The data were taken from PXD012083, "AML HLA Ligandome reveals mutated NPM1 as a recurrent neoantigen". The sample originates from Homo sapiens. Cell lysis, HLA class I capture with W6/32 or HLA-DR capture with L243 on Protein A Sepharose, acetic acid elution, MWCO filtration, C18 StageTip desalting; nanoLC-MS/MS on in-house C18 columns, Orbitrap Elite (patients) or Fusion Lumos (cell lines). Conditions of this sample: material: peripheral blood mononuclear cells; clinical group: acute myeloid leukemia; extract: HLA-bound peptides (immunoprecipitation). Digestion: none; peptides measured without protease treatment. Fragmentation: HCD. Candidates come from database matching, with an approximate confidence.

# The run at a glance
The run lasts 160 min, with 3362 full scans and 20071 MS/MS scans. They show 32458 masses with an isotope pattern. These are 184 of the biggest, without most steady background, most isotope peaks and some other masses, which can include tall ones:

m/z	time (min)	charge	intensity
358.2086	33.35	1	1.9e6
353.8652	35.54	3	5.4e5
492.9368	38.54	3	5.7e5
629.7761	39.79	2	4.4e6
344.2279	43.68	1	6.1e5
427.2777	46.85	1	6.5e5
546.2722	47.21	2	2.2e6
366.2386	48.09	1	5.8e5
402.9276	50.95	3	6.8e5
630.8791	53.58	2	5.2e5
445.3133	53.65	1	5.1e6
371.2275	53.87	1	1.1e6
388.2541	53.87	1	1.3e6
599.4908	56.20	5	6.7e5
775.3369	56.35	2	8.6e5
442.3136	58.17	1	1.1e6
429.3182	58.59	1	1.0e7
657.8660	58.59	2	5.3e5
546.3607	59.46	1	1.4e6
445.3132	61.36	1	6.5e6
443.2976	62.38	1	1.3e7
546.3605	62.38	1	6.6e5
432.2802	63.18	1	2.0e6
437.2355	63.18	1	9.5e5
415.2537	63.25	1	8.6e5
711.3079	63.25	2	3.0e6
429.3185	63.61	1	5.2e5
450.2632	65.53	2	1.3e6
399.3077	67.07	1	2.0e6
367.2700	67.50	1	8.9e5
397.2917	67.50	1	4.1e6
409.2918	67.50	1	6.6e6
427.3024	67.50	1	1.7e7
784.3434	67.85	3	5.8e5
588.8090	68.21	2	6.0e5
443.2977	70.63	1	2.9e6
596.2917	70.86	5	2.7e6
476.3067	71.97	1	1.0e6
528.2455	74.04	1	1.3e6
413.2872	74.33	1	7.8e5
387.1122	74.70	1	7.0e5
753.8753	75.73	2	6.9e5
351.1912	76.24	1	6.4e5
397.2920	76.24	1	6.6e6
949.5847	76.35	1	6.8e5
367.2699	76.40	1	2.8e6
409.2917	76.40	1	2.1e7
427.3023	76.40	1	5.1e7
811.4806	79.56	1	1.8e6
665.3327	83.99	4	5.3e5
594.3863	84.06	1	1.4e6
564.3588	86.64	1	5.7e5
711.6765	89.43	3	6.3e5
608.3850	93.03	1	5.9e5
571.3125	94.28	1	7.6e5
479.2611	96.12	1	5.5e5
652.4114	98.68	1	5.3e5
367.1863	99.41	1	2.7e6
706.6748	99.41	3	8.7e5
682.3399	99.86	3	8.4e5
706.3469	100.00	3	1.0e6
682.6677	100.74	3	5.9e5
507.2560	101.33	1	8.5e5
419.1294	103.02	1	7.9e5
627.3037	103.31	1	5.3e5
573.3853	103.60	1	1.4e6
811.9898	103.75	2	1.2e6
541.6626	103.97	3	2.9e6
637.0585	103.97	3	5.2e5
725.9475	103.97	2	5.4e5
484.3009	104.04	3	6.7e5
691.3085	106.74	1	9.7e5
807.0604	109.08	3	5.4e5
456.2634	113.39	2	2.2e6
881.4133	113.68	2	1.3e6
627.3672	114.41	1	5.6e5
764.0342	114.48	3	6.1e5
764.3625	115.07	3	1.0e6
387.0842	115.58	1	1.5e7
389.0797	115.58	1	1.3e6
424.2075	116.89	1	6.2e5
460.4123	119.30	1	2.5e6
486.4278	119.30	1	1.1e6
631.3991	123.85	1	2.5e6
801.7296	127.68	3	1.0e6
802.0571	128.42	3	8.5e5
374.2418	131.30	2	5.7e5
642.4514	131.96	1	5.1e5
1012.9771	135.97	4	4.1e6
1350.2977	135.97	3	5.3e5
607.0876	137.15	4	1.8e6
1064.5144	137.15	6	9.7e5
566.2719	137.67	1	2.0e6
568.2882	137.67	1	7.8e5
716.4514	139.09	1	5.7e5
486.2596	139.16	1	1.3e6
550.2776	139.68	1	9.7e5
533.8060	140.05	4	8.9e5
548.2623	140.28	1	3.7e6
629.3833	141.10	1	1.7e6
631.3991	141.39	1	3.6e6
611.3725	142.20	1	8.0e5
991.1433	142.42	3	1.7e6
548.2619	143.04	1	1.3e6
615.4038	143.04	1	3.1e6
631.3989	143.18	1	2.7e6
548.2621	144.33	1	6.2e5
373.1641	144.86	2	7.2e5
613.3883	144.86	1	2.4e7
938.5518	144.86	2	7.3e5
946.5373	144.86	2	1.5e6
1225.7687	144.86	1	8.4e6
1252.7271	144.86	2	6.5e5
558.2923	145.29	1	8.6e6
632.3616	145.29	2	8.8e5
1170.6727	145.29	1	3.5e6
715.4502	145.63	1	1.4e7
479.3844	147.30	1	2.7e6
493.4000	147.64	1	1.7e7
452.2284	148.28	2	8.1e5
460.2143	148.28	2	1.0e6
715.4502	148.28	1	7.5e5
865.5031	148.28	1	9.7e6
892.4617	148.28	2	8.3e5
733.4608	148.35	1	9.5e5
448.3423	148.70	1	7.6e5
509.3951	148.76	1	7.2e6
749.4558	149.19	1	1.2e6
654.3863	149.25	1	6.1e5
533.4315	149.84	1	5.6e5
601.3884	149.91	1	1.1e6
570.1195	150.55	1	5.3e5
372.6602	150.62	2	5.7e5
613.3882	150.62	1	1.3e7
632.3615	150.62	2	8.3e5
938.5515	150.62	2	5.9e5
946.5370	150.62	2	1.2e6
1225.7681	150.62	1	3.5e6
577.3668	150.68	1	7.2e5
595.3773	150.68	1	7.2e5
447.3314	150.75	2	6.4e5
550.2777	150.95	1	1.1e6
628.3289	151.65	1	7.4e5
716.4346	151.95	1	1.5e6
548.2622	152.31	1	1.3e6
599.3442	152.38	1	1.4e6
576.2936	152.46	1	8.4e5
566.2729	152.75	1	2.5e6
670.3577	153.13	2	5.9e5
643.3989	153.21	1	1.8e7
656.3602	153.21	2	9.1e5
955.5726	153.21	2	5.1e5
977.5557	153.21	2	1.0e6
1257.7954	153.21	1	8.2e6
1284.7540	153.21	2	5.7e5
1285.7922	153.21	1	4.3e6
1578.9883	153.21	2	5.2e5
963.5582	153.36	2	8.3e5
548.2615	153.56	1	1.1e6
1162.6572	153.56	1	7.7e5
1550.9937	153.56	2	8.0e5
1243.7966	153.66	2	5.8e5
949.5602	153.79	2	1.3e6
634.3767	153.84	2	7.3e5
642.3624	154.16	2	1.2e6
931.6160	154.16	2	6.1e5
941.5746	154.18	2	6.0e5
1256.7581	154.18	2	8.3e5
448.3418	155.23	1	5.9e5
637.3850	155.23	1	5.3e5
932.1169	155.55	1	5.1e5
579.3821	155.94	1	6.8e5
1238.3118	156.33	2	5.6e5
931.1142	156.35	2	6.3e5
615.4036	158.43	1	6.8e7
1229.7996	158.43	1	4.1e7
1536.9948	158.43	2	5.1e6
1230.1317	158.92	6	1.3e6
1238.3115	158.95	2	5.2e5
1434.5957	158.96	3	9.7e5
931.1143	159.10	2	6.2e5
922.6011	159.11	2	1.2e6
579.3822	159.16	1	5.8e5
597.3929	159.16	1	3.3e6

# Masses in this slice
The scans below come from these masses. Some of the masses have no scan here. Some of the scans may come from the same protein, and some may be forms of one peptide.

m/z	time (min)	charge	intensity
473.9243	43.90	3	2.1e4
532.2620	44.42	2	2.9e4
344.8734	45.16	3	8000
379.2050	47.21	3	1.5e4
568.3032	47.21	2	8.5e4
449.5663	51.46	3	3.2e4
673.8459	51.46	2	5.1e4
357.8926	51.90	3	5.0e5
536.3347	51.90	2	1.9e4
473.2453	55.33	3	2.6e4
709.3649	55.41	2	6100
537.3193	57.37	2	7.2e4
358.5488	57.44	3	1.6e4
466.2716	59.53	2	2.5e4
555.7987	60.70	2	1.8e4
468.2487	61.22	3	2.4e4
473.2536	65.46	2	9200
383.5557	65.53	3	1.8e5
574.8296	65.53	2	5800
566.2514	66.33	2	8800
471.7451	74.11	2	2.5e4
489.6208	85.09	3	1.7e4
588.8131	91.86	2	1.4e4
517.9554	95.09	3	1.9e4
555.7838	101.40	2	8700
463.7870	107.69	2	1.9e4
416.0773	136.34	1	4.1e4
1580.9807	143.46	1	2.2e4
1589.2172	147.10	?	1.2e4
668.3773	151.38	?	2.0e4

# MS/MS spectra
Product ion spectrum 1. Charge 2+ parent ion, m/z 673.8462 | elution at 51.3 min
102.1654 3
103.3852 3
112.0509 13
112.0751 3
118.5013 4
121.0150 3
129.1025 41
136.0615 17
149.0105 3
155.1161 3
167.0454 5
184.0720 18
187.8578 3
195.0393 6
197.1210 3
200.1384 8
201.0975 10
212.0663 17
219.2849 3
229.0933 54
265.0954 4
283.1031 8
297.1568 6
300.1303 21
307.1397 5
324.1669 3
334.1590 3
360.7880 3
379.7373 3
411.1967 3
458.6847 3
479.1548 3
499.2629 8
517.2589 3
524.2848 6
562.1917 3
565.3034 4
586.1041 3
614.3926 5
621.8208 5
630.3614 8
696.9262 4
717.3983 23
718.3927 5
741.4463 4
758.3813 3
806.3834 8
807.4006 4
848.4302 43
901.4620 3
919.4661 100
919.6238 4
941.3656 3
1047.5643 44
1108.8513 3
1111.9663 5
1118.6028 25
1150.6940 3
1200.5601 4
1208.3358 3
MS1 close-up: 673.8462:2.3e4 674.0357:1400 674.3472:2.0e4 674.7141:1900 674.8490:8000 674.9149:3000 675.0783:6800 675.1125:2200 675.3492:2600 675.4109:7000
Peak labels:
y6	630.3614
y8	848.4302
y9	919.4661
y10	1047.5643
y10++	524.2848
y11	1118.6028
b2	229.0933
b3	300.1303
b5	499.2629
y9-H2O	901.4620
b2-NH3	212.0663
b3-NH3	283.1031
b4-NH3	411.1967
b6-NH3++	307.1397
a2	201.0975
int AK	200.1384
Proposed sequence: NNAKAMSARAEAI (0.99)

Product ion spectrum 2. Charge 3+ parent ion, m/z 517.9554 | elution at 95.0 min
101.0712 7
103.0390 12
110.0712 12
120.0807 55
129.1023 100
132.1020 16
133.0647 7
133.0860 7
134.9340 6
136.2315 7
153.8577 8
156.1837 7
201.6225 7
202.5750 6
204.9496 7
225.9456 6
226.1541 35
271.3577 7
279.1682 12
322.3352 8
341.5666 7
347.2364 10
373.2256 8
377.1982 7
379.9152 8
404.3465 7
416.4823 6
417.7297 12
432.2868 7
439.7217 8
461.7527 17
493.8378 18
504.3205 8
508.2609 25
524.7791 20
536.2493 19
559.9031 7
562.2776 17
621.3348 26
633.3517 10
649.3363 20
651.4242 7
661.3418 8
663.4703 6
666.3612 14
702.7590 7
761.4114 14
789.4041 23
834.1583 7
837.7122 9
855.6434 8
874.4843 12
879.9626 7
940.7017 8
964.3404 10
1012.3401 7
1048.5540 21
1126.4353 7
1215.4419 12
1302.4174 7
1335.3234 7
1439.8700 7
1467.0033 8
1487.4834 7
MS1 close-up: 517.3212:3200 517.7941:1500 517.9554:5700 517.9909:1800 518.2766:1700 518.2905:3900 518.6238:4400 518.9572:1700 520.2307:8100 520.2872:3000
Peak labels:
y1	132.1020
y2	279.1682
y4	504.3205
b4	536.2493
b5	649.3363
b7++	417.7297
b9	1048.5540
b9++	524.7791
a5	621.3348
int PKF	373.2256
immonium F	120.0807
Proposed sequence: RYESLKGVDPKFL (0.95)

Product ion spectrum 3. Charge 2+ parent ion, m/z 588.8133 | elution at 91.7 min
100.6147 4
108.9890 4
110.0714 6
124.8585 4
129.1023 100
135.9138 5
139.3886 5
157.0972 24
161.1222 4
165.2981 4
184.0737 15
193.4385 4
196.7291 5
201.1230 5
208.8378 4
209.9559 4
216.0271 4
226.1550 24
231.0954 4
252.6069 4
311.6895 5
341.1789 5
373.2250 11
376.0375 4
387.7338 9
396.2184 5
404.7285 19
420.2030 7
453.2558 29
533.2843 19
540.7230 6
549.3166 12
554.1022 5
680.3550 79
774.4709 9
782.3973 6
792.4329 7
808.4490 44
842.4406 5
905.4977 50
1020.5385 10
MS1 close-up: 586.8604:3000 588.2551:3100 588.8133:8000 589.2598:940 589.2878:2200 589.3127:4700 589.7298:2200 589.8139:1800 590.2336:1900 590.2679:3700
Peak labels:
y3	420.2030
y4	533.2843
y5	680.3550
y6	808.4490
y6++	404.7285
y7	905.4977
y7++	453.2558
y8	1020.5385
b2	157.0972
y6-NH3++	396.2184
a2	129.1023
int PK	226.1550
int PKF	373.2250
Proposed sequence: GVDPKFLRNM (0.99)

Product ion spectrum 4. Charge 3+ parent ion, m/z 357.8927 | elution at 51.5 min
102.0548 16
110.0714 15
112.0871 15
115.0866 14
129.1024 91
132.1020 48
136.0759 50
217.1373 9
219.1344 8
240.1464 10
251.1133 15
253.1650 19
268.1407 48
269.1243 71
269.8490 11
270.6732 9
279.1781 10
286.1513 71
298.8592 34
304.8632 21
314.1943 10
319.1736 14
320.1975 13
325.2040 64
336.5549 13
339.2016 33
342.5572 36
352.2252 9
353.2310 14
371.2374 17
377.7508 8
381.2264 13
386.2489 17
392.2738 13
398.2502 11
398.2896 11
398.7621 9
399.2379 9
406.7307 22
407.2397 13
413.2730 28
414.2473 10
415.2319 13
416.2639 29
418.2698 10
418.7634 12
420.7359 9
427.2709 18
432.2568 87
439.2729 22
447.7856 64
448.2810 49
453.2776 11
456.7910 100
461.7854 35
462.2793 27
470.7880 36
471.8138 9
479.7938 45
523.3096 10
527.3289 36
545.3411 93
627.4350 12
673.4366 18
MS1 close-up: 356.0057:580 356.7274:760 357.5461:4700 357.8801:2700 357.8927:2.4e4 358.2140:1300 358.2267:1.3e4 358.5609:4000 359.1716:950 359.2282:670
Peak labels:
y1	132.1020
y2	219.1344
y4	432.2568
y5	545.3411
y6	673.4366
y8++	471.8138
b2	286.1513
b3	399.2379
b4	527.3289
b6++	398.7621
b7++	427.2709
b8++	470.7880
y4-H2O	414.2473
y4-NH3	415.2319
b2-H2O	268.1407
b2-NH3	269.1243
b3-H2O	381.2264
b7-H2O++	418.2698
b7-NH3++	418.7634
b8-H2O++	461.7854
b8-NH3++	462.2793
a1	102.0548
a3	371.2374
int RLK	398.2896
immonium R-NH3	112.0871
Proposed sequence: ERLKIRGSL (0.99)

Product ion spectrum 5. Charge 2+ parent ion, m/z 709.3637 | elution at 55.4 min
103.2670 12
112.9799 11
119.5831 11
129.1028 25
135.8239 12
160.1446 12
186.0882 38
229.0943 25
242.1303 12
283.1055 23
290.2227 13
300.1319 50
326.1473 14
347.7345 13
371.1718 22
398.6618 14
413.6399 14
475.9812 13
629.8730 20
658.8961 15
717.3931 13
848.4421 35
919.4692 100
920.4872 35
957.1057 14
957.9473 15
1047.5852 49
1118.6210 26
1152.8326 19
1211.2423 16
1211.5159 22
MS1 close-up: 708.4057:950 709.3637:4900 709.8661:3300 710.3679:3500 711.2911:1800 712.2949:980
Against scan 1, the neutral mass is about 71.04 Da heavier. Recurring here: that scan's y8, y9, y10 and y11. Shifted by that mass: that scan's b2 to 300.1319 (b3 here), b3 to 371.1718 (b4 here).
Peak labels:
y7	717.3931
y8	848.4421
y9	919.4692
y10	1047.5852
y11	1118.6210
b2	186.0882
b3	300.1319
b4	371.1718
b3-NH3	283.1055
int NN	229.0943
Proposed sequence: ANNAKAMSARAEAI (0.90)

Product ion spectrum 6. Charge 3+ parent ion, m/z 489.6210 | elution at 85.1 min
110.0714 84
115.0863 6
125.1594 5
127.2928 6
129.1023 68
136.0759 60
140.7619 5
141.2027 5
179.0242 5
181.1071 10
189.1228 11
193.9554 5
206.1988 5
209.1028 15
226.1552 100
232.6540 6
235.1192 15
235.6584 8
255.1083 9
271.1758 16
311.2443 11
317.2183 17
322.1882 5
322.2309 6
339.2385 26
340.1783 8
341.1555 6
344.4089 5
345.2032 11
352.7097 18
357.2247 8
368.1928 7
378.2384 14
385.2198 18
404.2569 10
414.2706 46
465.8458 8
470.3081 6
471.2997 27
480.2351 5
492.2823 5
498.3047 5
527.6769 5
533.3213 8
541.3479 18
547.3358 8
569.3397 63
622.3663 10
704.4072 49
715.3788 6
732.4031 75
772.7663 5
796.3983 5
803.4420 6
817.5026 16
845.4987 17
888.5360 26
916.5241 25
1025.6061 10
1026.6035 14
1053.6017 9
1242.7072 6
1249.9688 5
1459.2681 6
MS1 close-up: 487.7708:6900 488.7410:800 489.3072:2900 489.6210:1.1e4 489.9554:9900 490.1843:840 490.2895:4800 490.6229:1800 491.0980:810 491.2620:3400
Peak labels:
y2	189.1228
y3	317.2183
y4	414.2706
y6	622.3663
b3	385.2198
b4	498.3047
b5	569.3397
b6	732.4031
b8	916.5241
b3-NH3	368.1928
b6-NH3	715.3788
a3	357.2247
a4	470.3081
a5	541.3479
a6	704.4072
int AH-CO	181.1071
int AH	209.1028
int PK	226.1552
int HP	235.1192
int IAH	322.1882
int PKL	339.2385
immonium H	110.0714
immonium Y	136.0759
Proposed sequence: LDRLAYIAHPKLG (0.99)

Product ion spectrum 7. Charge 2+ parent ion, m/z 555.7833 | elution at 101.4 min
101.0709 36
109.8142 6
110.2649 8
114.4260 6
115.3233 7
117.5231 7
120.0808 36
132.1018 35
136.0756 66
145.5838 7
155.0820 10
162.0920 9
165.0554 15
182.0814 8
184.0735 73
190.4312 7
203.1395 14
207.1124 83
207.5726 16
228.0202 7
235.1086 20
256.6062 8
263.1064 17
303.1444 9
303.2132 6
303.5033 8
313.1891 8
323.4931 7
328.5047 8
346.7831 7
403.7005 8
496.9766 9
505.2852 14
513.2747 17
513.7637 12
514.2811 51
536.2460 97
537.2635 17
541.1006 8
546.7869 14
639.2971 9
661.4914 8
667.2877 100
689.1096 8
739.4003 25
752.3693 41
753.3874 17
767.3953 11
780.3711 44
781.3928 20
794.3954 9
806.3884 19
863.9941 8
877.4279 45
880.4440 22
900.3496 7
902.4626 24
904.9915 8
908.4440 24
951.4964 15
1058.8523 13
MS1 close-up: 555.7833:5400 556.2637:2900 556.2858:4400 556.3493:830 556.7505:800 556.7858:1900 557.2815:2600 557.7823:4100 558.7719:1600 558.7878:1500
Peak labels:
y1	132.1018
y2	203.1395
b4	536.2460
b5	667.2877
b6	780.3711
y3-H2O	313.1891
b2-NH3	303.1444
a5	639.2971
immonium Q	101.0709
immonium Y	136.0756
Proposed sequence: YRTDMIQAL (0.99)

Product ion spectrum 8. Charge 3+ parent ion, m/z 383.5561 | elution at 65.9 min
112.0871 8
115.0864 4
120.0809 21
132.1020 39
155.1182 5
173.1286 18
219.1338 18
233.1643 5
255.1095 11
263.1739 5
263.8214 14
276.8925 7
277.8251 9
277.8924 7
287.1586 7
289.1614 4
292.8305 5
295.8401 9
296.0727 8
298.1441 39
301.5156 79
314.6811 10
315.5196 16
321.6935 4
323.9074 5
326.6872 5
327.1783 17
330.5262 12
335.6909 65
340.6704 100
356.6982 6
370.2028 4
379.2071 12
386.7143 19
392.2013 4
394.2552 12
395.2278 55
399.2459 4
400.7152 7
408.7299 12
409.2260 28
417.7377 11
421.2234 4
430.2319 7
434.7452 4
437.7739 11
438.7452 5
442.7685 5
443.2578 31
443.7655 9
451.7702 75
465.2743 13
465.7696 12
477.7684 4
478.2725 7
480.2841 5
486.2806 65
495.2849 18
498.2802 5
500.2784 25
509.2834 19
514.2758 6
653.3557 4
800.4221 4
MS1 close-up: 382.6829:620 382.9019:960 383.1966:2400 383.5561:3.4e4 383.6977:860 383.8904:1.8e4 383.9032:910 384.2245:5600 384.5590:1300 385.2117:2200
Peak labels:
y1	132.1020
y2	219.1338
b4	514.2758
b5++	335.6909
b6++	409.2260
b7++	465.7696
b8++	509.2834
b2-NH3	255.1095
b5-H2O++	326.6872
b5-NH3++	327.1783
b6-NH3	800.4221
b6-NH3++	400.7152
b8-H2O++	500.2784
a4	486.2806
int RNK	399.2459
immonium R-NH3	112.0871
immonium F	120.0809
Proposed sequence: DRNKRFISI (0.99)

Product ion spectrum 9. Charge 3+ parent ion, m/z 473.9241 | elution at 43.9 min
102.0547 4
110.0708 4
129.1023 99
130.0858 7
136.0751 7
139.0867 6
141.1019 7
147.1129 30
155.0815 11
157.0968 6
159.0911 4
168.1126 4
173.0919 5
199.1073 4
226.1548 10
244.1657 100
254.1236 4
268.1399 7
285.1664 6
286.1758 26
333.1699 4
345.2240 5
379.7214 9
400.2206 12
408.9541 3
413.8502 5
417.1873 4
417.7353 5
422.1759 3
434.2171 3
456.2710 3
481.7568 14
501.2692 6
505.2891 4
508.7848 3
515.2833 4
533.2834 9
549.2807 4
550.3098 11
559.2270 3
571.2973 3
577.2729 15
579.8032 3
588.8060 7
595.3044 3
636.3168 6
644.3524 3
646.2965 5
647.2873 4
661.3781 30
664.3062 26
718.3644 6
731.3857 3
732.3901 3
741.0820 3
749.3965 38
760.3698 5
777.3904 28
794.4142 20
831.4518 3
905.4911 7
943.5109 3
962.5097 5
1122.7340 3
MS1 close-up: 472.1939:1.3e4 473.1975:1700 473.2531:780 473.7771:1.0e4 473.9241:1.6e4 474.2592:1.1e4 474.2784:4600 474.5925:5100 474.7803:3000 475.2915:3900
Peak labels:
y1	147.1129
y2	244.1657
y5	515.2833
b2	285.1664
b4	577.2729
b5	664.3062
b6	777.3904
b7	905.4911
b8	962.5097
b8++	481.7568
b10++	588.8060
y1-H2O	129.1023
y1-NH3	130.0858
y2-H2O	226.1548
b2-NH3	268.1399
b5-H2O	646.2965
b6-NH3	760.3698
b10-H2O++	579.8032
a4	549.2807
a6	749.3965
int GV	157.0968
int KGVD	400.2206
immonium E	102.0547
immonium Y	136.0751
Proposed sequence: QRYESLKGVDPK (0.99)

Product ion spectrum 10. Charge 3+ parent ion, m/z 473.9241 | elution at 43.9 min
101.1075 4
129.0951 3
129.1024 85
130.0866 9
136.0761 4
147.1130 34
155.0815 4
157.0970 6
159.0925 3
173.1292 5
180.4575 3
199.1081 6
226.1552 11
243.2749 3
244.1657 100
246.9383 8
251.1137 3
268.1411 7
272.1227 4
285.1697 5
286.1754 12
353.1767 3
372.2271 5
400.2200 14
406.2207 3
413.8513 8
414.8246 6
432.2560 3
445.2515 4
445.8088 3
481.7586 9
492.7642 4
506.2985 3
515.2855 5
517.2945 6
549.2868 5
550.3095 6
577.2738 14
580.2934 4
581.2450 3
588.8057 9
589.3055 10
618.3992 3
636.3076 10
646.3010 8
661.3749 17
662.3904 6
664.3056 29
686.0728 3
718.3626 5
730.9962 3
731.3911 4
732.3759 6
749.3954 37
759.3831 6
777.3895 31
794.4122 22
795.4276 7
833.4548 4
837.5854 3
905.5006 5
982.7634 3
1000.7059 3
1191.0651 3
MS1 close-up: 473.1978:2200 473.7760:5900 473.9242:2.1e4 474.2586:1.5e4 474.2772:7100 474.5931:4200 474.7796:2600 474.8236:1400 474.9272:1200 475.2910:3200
Same precursor as scan 9 and at about the same time. Recurring here: that scan's b4, b5, b6, b8++, b10++, y1, y2 and y5.
Peak labels:
y1	147.1130
y2	244.1657
y5	515.2855
b2	285.1697
b4	577.2738
b5	664.3056
b6	777.3895
b8++	481.7586
b10++	588.8057
y1-H2O	129.1024
y1-NH3	130.0866
y2-H2O	226.1552
b2-NH3	268.1411
b5-H2O	646.3010
b6-H2O	759.3831
b10-NH3++	580.2934
a5	636.3076
a6	749.3954
int GV	157.0970
int GVD	272.1227
int KGVD	400.2200
immonium K	101.1075
immonium Y	136.0761
b10++ isotope	589.3055
Proposed sequence: QRYESLKGVDPK (0.99)

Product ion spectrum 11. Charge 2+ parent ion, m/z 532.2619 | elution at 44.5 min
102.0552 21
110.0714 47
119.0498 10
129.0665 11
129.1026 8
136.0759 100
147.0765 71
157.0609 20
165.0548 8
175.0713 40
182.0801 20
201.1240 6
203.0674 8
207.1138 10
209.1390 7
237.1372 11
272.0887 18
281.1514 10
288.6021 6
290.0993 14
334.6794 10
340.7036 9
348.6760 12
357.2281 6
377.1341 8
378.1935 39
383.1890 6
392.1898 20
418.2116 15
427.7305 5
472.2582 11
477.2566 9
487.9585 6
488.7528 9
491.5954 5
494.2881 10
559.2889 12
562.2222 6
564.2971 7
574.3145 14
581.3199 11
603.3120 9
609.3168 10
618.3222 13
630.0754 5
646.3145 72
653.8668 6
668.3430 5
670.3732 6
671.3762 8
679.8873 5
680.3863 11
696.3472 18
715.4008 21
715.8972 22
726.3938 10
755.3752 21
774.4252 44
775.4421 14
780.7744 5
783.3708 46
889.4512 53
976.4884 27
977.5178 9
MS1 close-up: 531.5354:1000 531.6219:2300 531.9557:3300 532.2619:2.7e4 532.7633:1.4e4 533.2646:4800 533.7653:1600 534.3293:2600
Peak labels:
y1	182.0801
y2	281.1514
y3	418.2116
y4	574.3145
y6	774.4252
y7	889.4512
y8	976.4884
y8++	488.7528
b2	175.0713
b3	290.0993
b4	377.1341
b6	646.3145
b7	783.3708
b7++	392.1898
y5-NH3	670.3732
b2-H2O	157.0609
b3-H2O	272.0887
b7-H2O++	383.1890
a2	147.0765
a6	618.3222
int SL	201.1240
int SD	203.0674
int HV-CO	209.1390
int HV	237.1372
int SLR	357.2281
int SLRH	494.2881
immonium H	110.0714
immonium Y	136.0759
Proposed sequence: SSDSLRHVY (0.99)

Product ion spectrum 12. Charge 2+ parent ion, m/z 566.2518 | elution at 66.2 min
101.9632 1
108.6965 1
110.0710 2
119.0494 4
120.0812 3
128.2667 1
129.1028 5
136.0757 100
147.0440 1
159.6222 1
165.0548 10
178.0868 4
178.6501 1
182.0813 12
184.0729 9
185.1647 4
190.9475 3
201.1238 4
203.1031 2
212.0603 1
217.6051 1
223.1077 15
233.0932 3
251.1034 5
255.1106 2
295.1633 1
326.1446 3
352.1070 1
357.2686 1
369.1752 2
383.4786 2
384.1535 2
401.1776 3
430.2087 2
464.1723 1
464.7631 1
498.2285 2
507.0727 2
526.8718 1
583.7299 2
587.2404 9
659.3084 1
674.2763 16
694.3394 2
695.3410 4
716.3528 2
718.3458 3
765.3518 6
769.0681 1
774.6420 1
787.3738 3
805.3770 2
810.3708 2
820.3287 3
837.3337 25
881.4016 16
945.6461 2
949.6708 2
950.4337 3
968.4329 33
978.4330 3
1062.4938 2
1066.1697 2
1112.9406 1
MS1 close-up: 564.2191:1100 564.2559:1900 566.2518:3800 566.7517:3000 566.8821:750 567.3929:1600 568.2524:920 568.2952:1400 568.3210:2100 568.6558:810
Peak labels:
y1	182.0813
y2	295.1633
y5	695.3410
y6	810.3708
y7	881.4016
y8	968.4329
b2	251.1034
b7	837.3337
b8	950.4337
b2-H2O	233.0932
a2	223.1077
int DRE	401.1776
int SADR	430.2087
immonium Y	136.0757
Proposed sequence: YSADREDLY (0.99)

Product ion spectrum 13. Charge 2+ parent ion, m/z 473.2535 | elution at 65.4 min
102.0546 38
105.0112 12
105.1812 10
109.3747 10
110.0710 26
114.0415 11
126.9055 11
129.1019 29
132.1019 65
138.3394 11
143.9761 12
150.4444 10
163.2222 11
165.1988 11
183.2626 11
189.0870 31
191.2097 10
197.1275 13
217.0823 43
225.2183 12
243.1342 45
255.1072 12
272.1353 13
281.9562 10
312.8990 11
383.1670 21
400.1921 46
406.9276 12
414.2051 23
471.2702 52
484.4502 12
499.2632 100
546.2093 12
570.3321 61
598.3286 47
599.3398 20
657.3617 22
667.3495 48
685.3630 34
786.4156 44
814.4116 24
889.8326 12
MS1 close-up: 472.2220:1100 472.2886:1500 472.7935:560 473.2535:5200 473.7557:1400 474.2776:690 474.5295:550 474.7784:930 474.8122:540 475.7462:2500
Peak labels:
y1	132.1019
b2	272.1353
b3	400.1921
b4	499.2632
b5	598.3286
b6	685.3630
b7	814.4116
y2-H2O	243.1342
b2-NH3	255.1072
b3-NH3	383.1670
b6-H2O	667.3495
a4	471.2702
a5	570.3321
a7	786.4156
int SE-CO	189.0870
int SE	217.0823
immonium E	102.0546
Proposed sequence: DRQVVSEL (0.99)

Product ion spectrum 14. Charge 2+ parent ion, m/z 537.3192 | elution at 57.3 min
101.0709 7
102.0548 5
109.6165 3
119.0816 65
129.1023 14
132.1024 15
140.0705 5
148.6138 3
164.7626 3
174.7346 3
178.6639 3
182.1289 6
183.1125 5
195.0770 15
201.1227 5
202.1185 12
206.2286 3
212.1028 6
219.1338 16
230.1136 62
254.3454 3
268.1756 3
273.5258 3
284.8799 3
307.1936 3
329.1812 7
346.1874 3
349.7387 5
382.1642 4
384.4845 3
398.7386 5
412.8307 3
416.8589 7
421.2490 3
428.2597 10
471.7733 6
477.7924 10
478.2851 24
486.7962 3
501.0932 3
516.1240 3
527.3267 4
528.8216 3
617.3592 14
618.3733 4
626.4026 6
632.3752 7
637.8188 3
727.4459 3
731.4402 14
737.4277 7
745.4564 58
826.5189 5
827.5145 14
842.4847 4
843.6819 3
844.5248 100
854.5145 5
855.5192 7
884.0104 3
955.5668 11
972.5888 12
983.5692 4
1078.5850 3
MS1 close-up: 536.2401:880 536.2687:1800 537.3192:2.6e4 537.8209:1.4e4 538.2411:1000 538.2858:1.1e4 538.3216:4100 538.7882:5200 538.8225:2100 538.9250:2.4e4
Peak labels:
y1	132.1024
y2	219.1338
y5	617.3592
y6	745.4564
y7	844.5248
y8	972.5888
y8++	486.7962
b2	230.1136
b3	329.1812
b5++	307.1936
b7++	428.2597
b8++	471.7733
y2-H2O	201.1227
y6-H2O	727.4459
y7-H2O	826.5189
y8-NH3	955.5668
y8-H2O++	477.7924
y8-NH3++	478.2851
b2-H2O	212.1028
a2	202.1185
int KRLE	527.3267
immonium Q	101.0709
immonium E	102.0548
Proposed sequence: TQVKRLESL (0.99)

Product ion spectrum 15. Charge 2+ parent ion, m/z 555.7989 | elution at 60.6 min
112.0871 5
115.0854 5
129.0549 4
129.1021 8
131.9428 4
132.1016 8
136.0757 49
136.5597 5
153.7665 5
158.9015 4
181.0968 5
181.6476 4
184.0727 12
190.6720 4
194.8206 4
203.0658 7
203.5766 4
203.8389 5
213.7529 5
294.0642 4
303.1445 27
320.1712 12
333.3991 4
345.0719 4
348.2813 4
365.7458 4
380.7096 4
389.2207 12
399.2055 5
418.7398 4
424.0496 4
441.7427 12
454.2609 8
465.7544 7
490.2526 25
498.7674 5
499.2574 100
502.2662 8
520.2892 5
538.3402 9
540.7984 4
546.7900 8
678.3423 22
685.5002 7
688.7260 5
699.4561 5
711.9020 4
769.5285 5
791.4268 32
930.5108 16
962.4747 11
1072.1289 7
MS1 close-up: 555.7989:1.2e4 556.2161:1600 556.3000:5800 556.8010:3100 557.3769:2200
Peak labels:
y1	132.1016
y4	490.2526
y6	678.3423
y7	791.4268
b2	320.1712
b4	520.2892
b6++	389.2207
y8-NH3	930.5108
y8-NH3++	465.7544
b2-NH3	303.1445
b6-NH3++	380.7096
b8-NH3	962.4747
precursor-H2O++	546.7900
int SD	203.0658
immonium R-NH3	112.0871
immonium Y	136.0757
Proposed sequence: YRLSTRSDL (0.99)

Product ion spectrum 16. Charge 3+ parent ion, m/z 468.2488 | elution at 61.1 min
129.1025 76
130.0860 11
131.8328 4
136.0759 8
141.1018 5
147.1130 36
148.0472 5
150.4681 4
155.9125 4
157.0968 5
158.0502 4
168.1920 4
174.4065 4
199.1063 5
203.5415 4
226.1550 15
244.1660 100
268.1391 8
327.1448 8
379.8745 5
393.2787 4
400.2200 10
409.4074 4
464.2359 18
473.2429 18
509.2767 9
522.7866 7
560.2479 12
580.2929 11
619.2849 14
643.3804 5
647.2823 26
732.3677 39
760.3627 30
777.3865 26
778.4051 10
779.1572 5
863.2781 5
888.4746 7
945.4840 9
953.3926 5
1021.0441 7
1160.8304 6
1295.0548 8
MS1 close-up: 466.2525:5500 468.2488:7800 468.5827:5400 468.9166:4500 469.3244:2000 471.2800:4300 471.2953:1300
Compared with scan 9, this peptide measures about 17.03 Da lighter. Recurring here: that scan's y1 and y2. Shifted by that mass: that scan's b2 to 268.1391, b4 to 560.2479, b5 to 647.2823, b6 to 760.3627, b7 to 888.4746.
Peak labels:
y1	147.1130
y2	244.1660
y6	643.3804
b2	268.1391
b4	560.2479
b5	647.2823
b6	760.3627
b7	888.4746
b8	945.4840
b8++	473.2429
b9++	522.7866
b10++	580.2929
y1-H2O	129.1025
y1-NH3	130.0860
y2-H2O	226.1550
b8-H2O++	464.2359
a5	619.2849
a6	732.3677
int GV	157.0968
int KGVD	400.2200
immonium Y	136.0759
Proposed sequence: [Gln->pyro-Glu]-QRYESLKGVDPK (0.99)

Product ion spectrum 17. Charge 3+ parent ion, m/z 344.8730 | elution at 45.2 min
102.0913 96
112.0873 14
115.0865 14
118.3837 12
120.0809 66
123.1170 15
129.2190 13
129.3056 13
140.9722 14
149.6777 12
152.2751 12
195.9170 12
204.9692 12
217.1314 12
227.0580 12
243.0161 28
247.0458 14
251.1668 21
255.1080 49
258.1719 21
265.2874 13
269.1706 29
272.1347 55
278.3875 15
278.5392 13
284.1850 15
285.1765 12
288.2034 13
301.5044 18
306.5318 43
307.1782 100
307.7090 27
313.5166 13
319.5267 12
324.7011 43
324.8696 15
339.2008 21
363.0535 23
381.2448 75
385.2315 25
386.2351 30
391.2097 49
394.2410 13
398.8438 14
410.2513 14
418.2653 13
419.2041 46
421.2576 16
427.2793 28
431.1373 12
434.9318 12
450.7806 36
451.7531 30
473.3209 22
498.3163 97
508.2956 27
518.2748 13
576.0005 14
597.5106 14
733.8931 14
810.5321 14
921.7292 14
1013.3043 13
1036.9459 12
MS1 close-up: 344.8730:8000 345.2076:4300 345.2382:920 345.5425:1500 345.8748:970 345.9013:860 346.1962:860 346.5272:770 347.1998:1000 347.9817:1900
Peak labels:
y2	288.2034
y4++	258.1719
y5++	307.7090
y6++	381.2448
y7+++	306.5318
b2	272.1347
b3	419.2041
b4	518.2748
y3-NH3	427.2793
y4-NH3	498.3163
y7-NH3++	450.7806
b2-NH3	255.1080
a3	391.2097
precursor-NH3+++	339.2008
immonium R-NH3	112.0873
immonium F	120.0809
Proposed sequence: DRFVARRL (0.98)

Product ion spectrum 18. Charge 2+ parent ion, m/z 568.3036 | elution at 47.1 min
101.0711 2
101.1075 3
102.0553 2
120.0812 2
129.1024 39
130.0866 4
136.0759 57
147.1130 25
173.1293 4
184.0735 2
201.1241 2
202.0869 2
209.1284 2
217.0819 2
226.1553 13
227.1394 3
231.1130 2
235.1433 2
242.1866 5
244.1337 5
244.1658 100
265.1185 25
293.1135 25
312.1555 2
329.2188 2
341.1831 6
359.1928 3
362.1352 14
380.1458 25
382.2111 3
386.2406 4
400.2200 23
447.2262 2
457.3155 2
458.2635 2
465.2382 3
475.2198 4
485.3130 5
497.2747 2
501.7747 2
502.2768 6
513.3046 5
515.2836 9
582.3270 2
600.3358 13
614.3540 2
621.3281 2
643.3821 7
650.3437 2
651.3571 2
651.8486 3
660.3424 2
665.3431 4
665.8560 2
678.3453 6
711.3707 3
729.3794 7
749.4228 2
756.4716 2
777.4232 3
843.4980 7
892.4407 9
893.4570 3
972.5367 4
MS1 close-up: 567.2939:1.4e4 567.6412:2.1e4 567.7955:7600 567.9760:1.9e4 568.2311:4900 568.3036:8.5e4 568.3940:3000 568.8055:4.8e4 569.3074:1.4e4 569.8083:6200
Relative to scan 9, the neutral mass is about 284.16 Da lighter. Recurring here: scan 9's y1, y2 and y5. Shifted by that mass: scan 9's b4 to 293.1135 (b2 here), b5 to 380.1458 (b3 here), b7 to 621.3281 (b5 here), b8 to 678.3453 (b6 here).
Peak labels:
y1	147.1130
y2	244.1658
y3	359.1928
y4	458.2635
y5	515.2836
y6	643.3821
y7	756.4716
y8	843.4980
y9	972.5367
b2	293.1135
b3	380.1458
b5	621.3281
b6	678.3453
b7	777.4232
b8	892.4407
y1-H2O	129.1024
y1-NH3	130.0866
y2-H2O	226.1553
y2-NH3	227.1394
y3-H2O	341.1831
y5-H2O	497.2747
b3-H2O	362.1352
b4-H2O	475.2198
b6-H2O	660.3424
a2	265.1185
a7	749.4228
int SL-CO	173.1293
int SL	201.1241
int ES	217.0819
int LK	242.1866
int VDP	312.1555
int SLK	329.2188
int SLKG	386.2406
int KGVD	400.2200
immonium K	101.1075
immonium E	102.0553
immonium Y	136.0759
Proposed sequence: YESLKGVDPK (0.99)

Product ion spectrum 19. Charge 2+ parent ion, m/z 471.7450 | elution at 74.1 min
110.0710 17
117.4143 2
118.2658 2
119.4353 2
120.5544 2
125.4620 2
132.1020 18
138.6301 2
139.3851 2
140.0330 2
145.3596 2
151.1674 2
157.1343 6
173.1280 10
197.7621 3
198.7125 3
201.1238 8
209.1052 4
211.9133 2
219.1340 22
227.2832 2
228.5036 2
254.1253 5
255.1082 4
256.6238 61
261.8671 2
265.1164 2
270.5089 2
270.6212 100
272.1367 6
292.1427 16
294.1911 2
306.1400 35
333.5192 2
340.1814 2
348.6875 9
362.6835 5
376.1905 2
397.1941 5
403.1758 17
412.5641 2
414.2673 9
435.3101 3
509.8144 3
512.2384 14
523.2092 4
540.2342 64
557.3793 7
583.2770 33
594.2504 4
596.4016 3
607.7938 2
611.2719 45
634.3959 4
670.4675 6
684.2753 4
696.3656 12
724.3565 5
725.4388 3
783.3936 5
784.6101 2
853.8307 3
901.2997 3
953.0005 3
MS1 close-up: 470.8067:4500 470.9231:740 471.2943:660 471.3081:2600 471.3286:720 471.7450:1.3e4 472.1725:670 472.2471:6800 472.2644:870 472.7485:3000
Peak labels:
y1	132.1020
y2	219.1340
b2	272.1367
b3	403.1758
b4	540.2342
b4++	270.6212
b5	611.2719
b5++	306.1400
b6	724.3565
b6++	362.6835
y2-H2O	201.1238
b2-H2O	254.1253
b2-NH3	255.1082
b4-NH3	523.2092
b5-NH3	594.2504
b7-H2O++	397.1941
a4	512.2384
a5	583.2770
a6	696.3656
int HA	209.1052
immonium H	110.0710
Proposed sequence: DRMHALSL (0.99)

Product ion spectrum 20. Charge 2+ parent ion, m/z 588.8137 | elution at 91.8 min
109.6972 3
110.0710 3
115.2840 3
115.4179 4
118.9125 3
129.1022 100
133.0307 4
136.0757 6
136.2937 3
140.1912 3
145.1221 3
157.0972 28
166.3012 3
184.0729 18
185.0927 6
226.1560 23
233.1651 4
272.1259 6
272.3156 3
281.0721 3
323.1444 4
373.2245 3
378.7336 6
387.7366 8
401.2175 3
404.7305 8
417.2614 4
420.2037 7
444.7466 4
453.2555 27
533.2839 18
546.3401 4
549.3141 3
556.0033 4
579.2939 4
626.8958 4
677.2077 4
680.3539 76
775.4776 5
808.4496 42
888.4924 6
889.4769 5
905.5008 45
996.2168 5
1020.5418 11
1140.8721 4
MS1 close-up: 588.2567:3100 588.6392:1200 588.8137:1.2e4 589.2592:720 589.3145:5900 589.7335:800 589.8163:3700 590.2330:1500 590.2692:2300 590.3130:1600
The same precursor as scan 3 and at about the same time. Recurring here: scan 3's y3, y4, y5, y6, y6++, y7, y7++ and y8.
Peak labels:
y3	420.2037
y4	533.2839
y5	680.3539
y6	808.4496
y6++	404.7305
y7	905.5008
y7++	453.2555
y8	1020.5418
b2	157.0972
b3	272.1259
y7-NH3++	444.7466
a2	129.1022
int PK	226.1560
int PKF	373.2245
int FLR	417.2614
Proposed sequence: GVDPKFLRNM (0.99)

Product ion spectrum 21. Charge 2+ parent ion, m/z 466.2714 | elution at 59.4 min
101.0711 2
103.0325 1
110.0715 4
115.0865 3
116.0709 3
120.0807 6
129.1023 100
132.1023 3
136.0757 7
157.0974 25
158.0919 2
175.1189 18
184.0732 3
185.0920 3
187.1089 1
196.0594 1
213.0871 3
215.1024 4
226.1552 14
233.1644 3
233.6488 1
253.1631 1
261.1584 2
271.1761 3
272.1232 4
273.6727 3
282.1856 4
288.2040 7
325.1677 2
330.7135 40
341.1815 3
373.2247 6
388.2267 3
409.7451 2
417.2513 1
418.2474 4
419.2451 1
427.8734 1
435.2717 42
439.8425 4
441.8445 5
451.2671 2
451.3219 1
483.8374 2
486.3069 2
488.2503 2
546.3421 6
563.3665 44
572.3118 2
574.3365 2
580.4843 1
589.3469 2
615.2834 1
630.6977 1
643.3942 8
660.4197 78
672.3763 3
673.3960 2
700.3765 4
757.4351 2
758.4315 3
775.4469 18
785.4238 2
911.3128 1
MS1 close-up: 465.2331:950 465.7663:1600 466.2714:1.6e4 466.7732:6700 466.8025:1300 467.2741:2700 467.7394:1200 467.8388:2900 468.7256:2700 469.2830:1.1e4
Relative to scan 3, the neutral mass is about 245.08 Da lighter. Recurring here: scan 3's b2. Moved by the same mass, divided by the ion's charge: scan 3's y3 to 175.1189 (y1 here), y4 to 288.2040 (y2 here), y5 to 435.2717 (y3 here), y6 to 563.3665 (y4 here), y6++ to 282.1856 (y4++ here).
Peak labels:
y1	175.1189
y2	288.2040
y3	435.2717
y4	563.3665
y4++	282.1856
y5	660.4197
y5++	330.7135
y6	775.4469
y6++	388.2267
b2	157.0974
b3	272.1232
y1-NH3	158.0919
y2-NH3	271.1761
y3-NH3	418.2474
y4-NH3	546.3421
y4-NH3++	273.6727
y5-NH3	643.3942
a2	129.1023
int DP-CO	185.0920
int VD-CO	187.1089
int DP	213.0871
int VD	215.1024
int PK	226.1552
int FL-CO	233.1644
int FL	261.1584
int DPK	341.1815
int PKF	373.2247
int PKFL	486.3069
int DPKF	488.2503
immonium F	120.0807
Proposed sequence: GVDPKFLR (0.99)

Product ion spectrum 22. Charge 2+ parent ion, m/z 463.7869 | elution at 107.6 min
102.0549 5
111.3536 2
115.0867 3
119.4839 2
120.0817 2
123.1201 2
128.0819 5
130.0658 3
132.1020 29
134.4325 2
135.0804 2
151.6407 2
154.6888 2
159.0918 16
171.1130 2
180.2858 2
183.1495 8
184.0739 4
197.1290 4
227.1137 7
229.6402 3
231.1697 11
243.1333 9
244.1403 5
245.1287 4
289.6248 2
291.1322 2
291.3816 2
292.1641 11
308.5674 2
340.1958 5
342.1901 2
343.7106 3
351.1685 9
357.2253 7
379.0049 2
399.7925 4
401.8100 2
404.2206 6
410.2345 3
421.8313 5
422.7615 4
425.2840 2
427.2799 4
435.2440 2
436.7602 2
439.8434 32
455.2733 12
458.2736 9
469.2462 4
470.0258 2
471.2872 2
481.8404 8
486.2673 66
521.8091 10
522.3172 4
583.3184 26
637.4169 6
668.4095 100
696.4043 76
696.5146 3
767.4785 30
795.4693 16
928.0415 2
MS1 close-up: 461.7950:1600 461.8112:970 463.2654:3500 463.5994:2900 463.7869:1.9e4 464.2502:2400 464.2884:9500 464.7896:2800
Peak labels:
y1	132.1020
y2	231.1697
b2	244.1403
b3	357.2253
b4	486.2673
b5	583.3184
b5++	292.1641
b6	696.4043
b7	795.4693
b2-NH3	227.1137
b3-NH3	340.1958
b4-NH3	469.2462
a4	458.2736
a6	668.4095
a7	767.4785
precursor-NH3++	455.2733
int LE	243.1333
immonium E	102.0549
Proposed sequence: SRLEPLVL (0.99)

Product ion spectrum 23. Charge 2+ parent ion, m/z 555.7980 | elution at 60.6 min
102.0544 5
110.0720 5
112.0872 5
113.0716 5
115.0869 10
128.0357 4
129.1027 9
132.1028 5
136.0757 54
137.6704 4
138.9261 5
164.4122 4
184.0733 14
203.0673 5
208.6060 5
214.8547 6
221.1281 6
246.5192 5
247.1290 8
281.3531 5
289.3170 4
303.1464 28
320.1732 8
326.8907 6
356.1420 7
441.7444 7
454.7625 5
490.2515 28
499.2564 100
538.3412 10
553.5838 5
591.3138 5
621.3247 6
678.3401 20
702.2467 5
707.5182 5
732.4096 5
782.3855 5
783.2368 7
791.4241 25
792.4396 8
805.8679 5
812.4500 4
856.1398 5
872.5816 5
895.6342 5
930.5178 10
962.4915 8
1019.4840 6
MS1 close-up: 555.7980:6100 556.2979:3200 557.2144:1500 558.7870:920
The same precursor as scan 15 and at about the same time. Shared peaks include scan 15's b2, y1, y6 and y7.
Peak labels:
y1	132.1028
y2	247.1290
y5	591.3138
y6	678.3401
y7	791.4241
b2	320.1732
b5	621.3247
b8++	490.2515
y8-NH3	930.5178
b2-NH3	303.1464
immonium R-NH3	112.0872
immonium Y	136.0757
Proposed sequence: YRLSTRSDL (0.99)

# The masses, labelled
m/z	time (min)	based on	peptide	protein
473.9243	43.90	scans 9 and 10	QRYESLKGVDPK	RPL29
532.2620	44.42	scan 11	SSDSLRHVY	F13A1
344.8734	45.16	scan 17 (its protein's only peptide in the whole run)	DRFVARRL	OAS3 (rests on one peptide)
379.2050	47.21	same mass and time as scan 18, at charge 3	YESLKGVDPK	RPL29
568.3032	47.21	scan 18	YESLKGVDPK	RPL29
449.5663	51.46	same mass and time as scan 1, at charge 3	NNAKAMSARAEAI	RPL29
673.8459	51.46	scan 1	NNAKAMSARAEAI	RPL29
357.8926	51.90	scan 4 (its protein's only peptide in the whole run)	ERLKIRGSL	RPS25 (rests on one peptide)
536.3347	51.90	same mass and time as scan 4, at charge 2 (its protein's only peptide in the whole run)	ERLKIRGSL	RPS25 (rests on one peptide)
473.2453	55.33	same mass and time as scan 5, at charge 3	ANNAKAMSARAEAI	RPL29
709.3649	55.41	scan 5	ANNAKAMSARAEAI	RPL29
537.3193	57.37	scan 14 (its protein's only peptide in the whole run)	TQVKRLESL	MYO18A (rests on one peptide)
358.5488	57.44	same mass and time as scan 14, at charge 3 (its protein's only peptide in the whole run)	TQVKRLESL	MYO18A (rests on one peptide)
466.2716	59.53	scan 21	GVDPKFLR	RPL29
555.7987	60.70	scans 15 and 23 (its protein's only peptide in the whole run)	YRLSTRSDL	SNX18 (rests on one peptide)
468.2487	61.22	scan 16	[Gln->pyro-Glu]-QRYESLKGVDPK	RPL29
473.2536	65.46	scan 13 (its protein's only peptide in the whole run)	DRQVVSEL	GEMIN4 (rests on one peptide)
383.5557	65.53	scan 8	DRNKRFISI	FNDC3B
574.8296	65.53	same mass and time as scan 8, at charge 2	DRNKRFISI	FNDC3B
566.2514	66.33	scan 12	YSADREDLY	PRPF8
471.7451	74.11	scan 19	DRMHALSL	NUP155
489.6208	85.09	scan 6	LDRLAYIAHPKLG	RPL29
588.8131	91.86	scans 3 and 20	GVDPKFLRNM	RPL29
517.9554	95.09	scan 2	RYESLKGVDPKFL	RPL29
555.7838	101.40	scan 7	YRTDMIQAL	PRPF8
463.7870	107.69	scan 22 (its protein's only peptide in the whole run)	SRLEPLVL	DOCK8 (rests on one peptide)
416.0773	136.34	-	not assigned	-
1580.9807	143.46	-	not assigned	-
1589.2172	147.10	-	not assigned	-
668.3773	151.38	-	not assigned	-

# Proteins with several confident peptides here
- Scans 1, 2, 3, 5, 6, 9, 10, 16, 18, 20 and 21: 8 peptides of Large ribosomal subunit protein eL29 (RPL29, P47914). These scans cover residues 27-43, 59-72 and 93-105 of its 159 residues.
- Scans 7 and 12: 2 peptides of Pre-mRNA-processing-splicing factor 8 (PRPF8, Q6P2Q9). These scans cover residues 1470-1478 and 2326-2334 of its 2335 residues.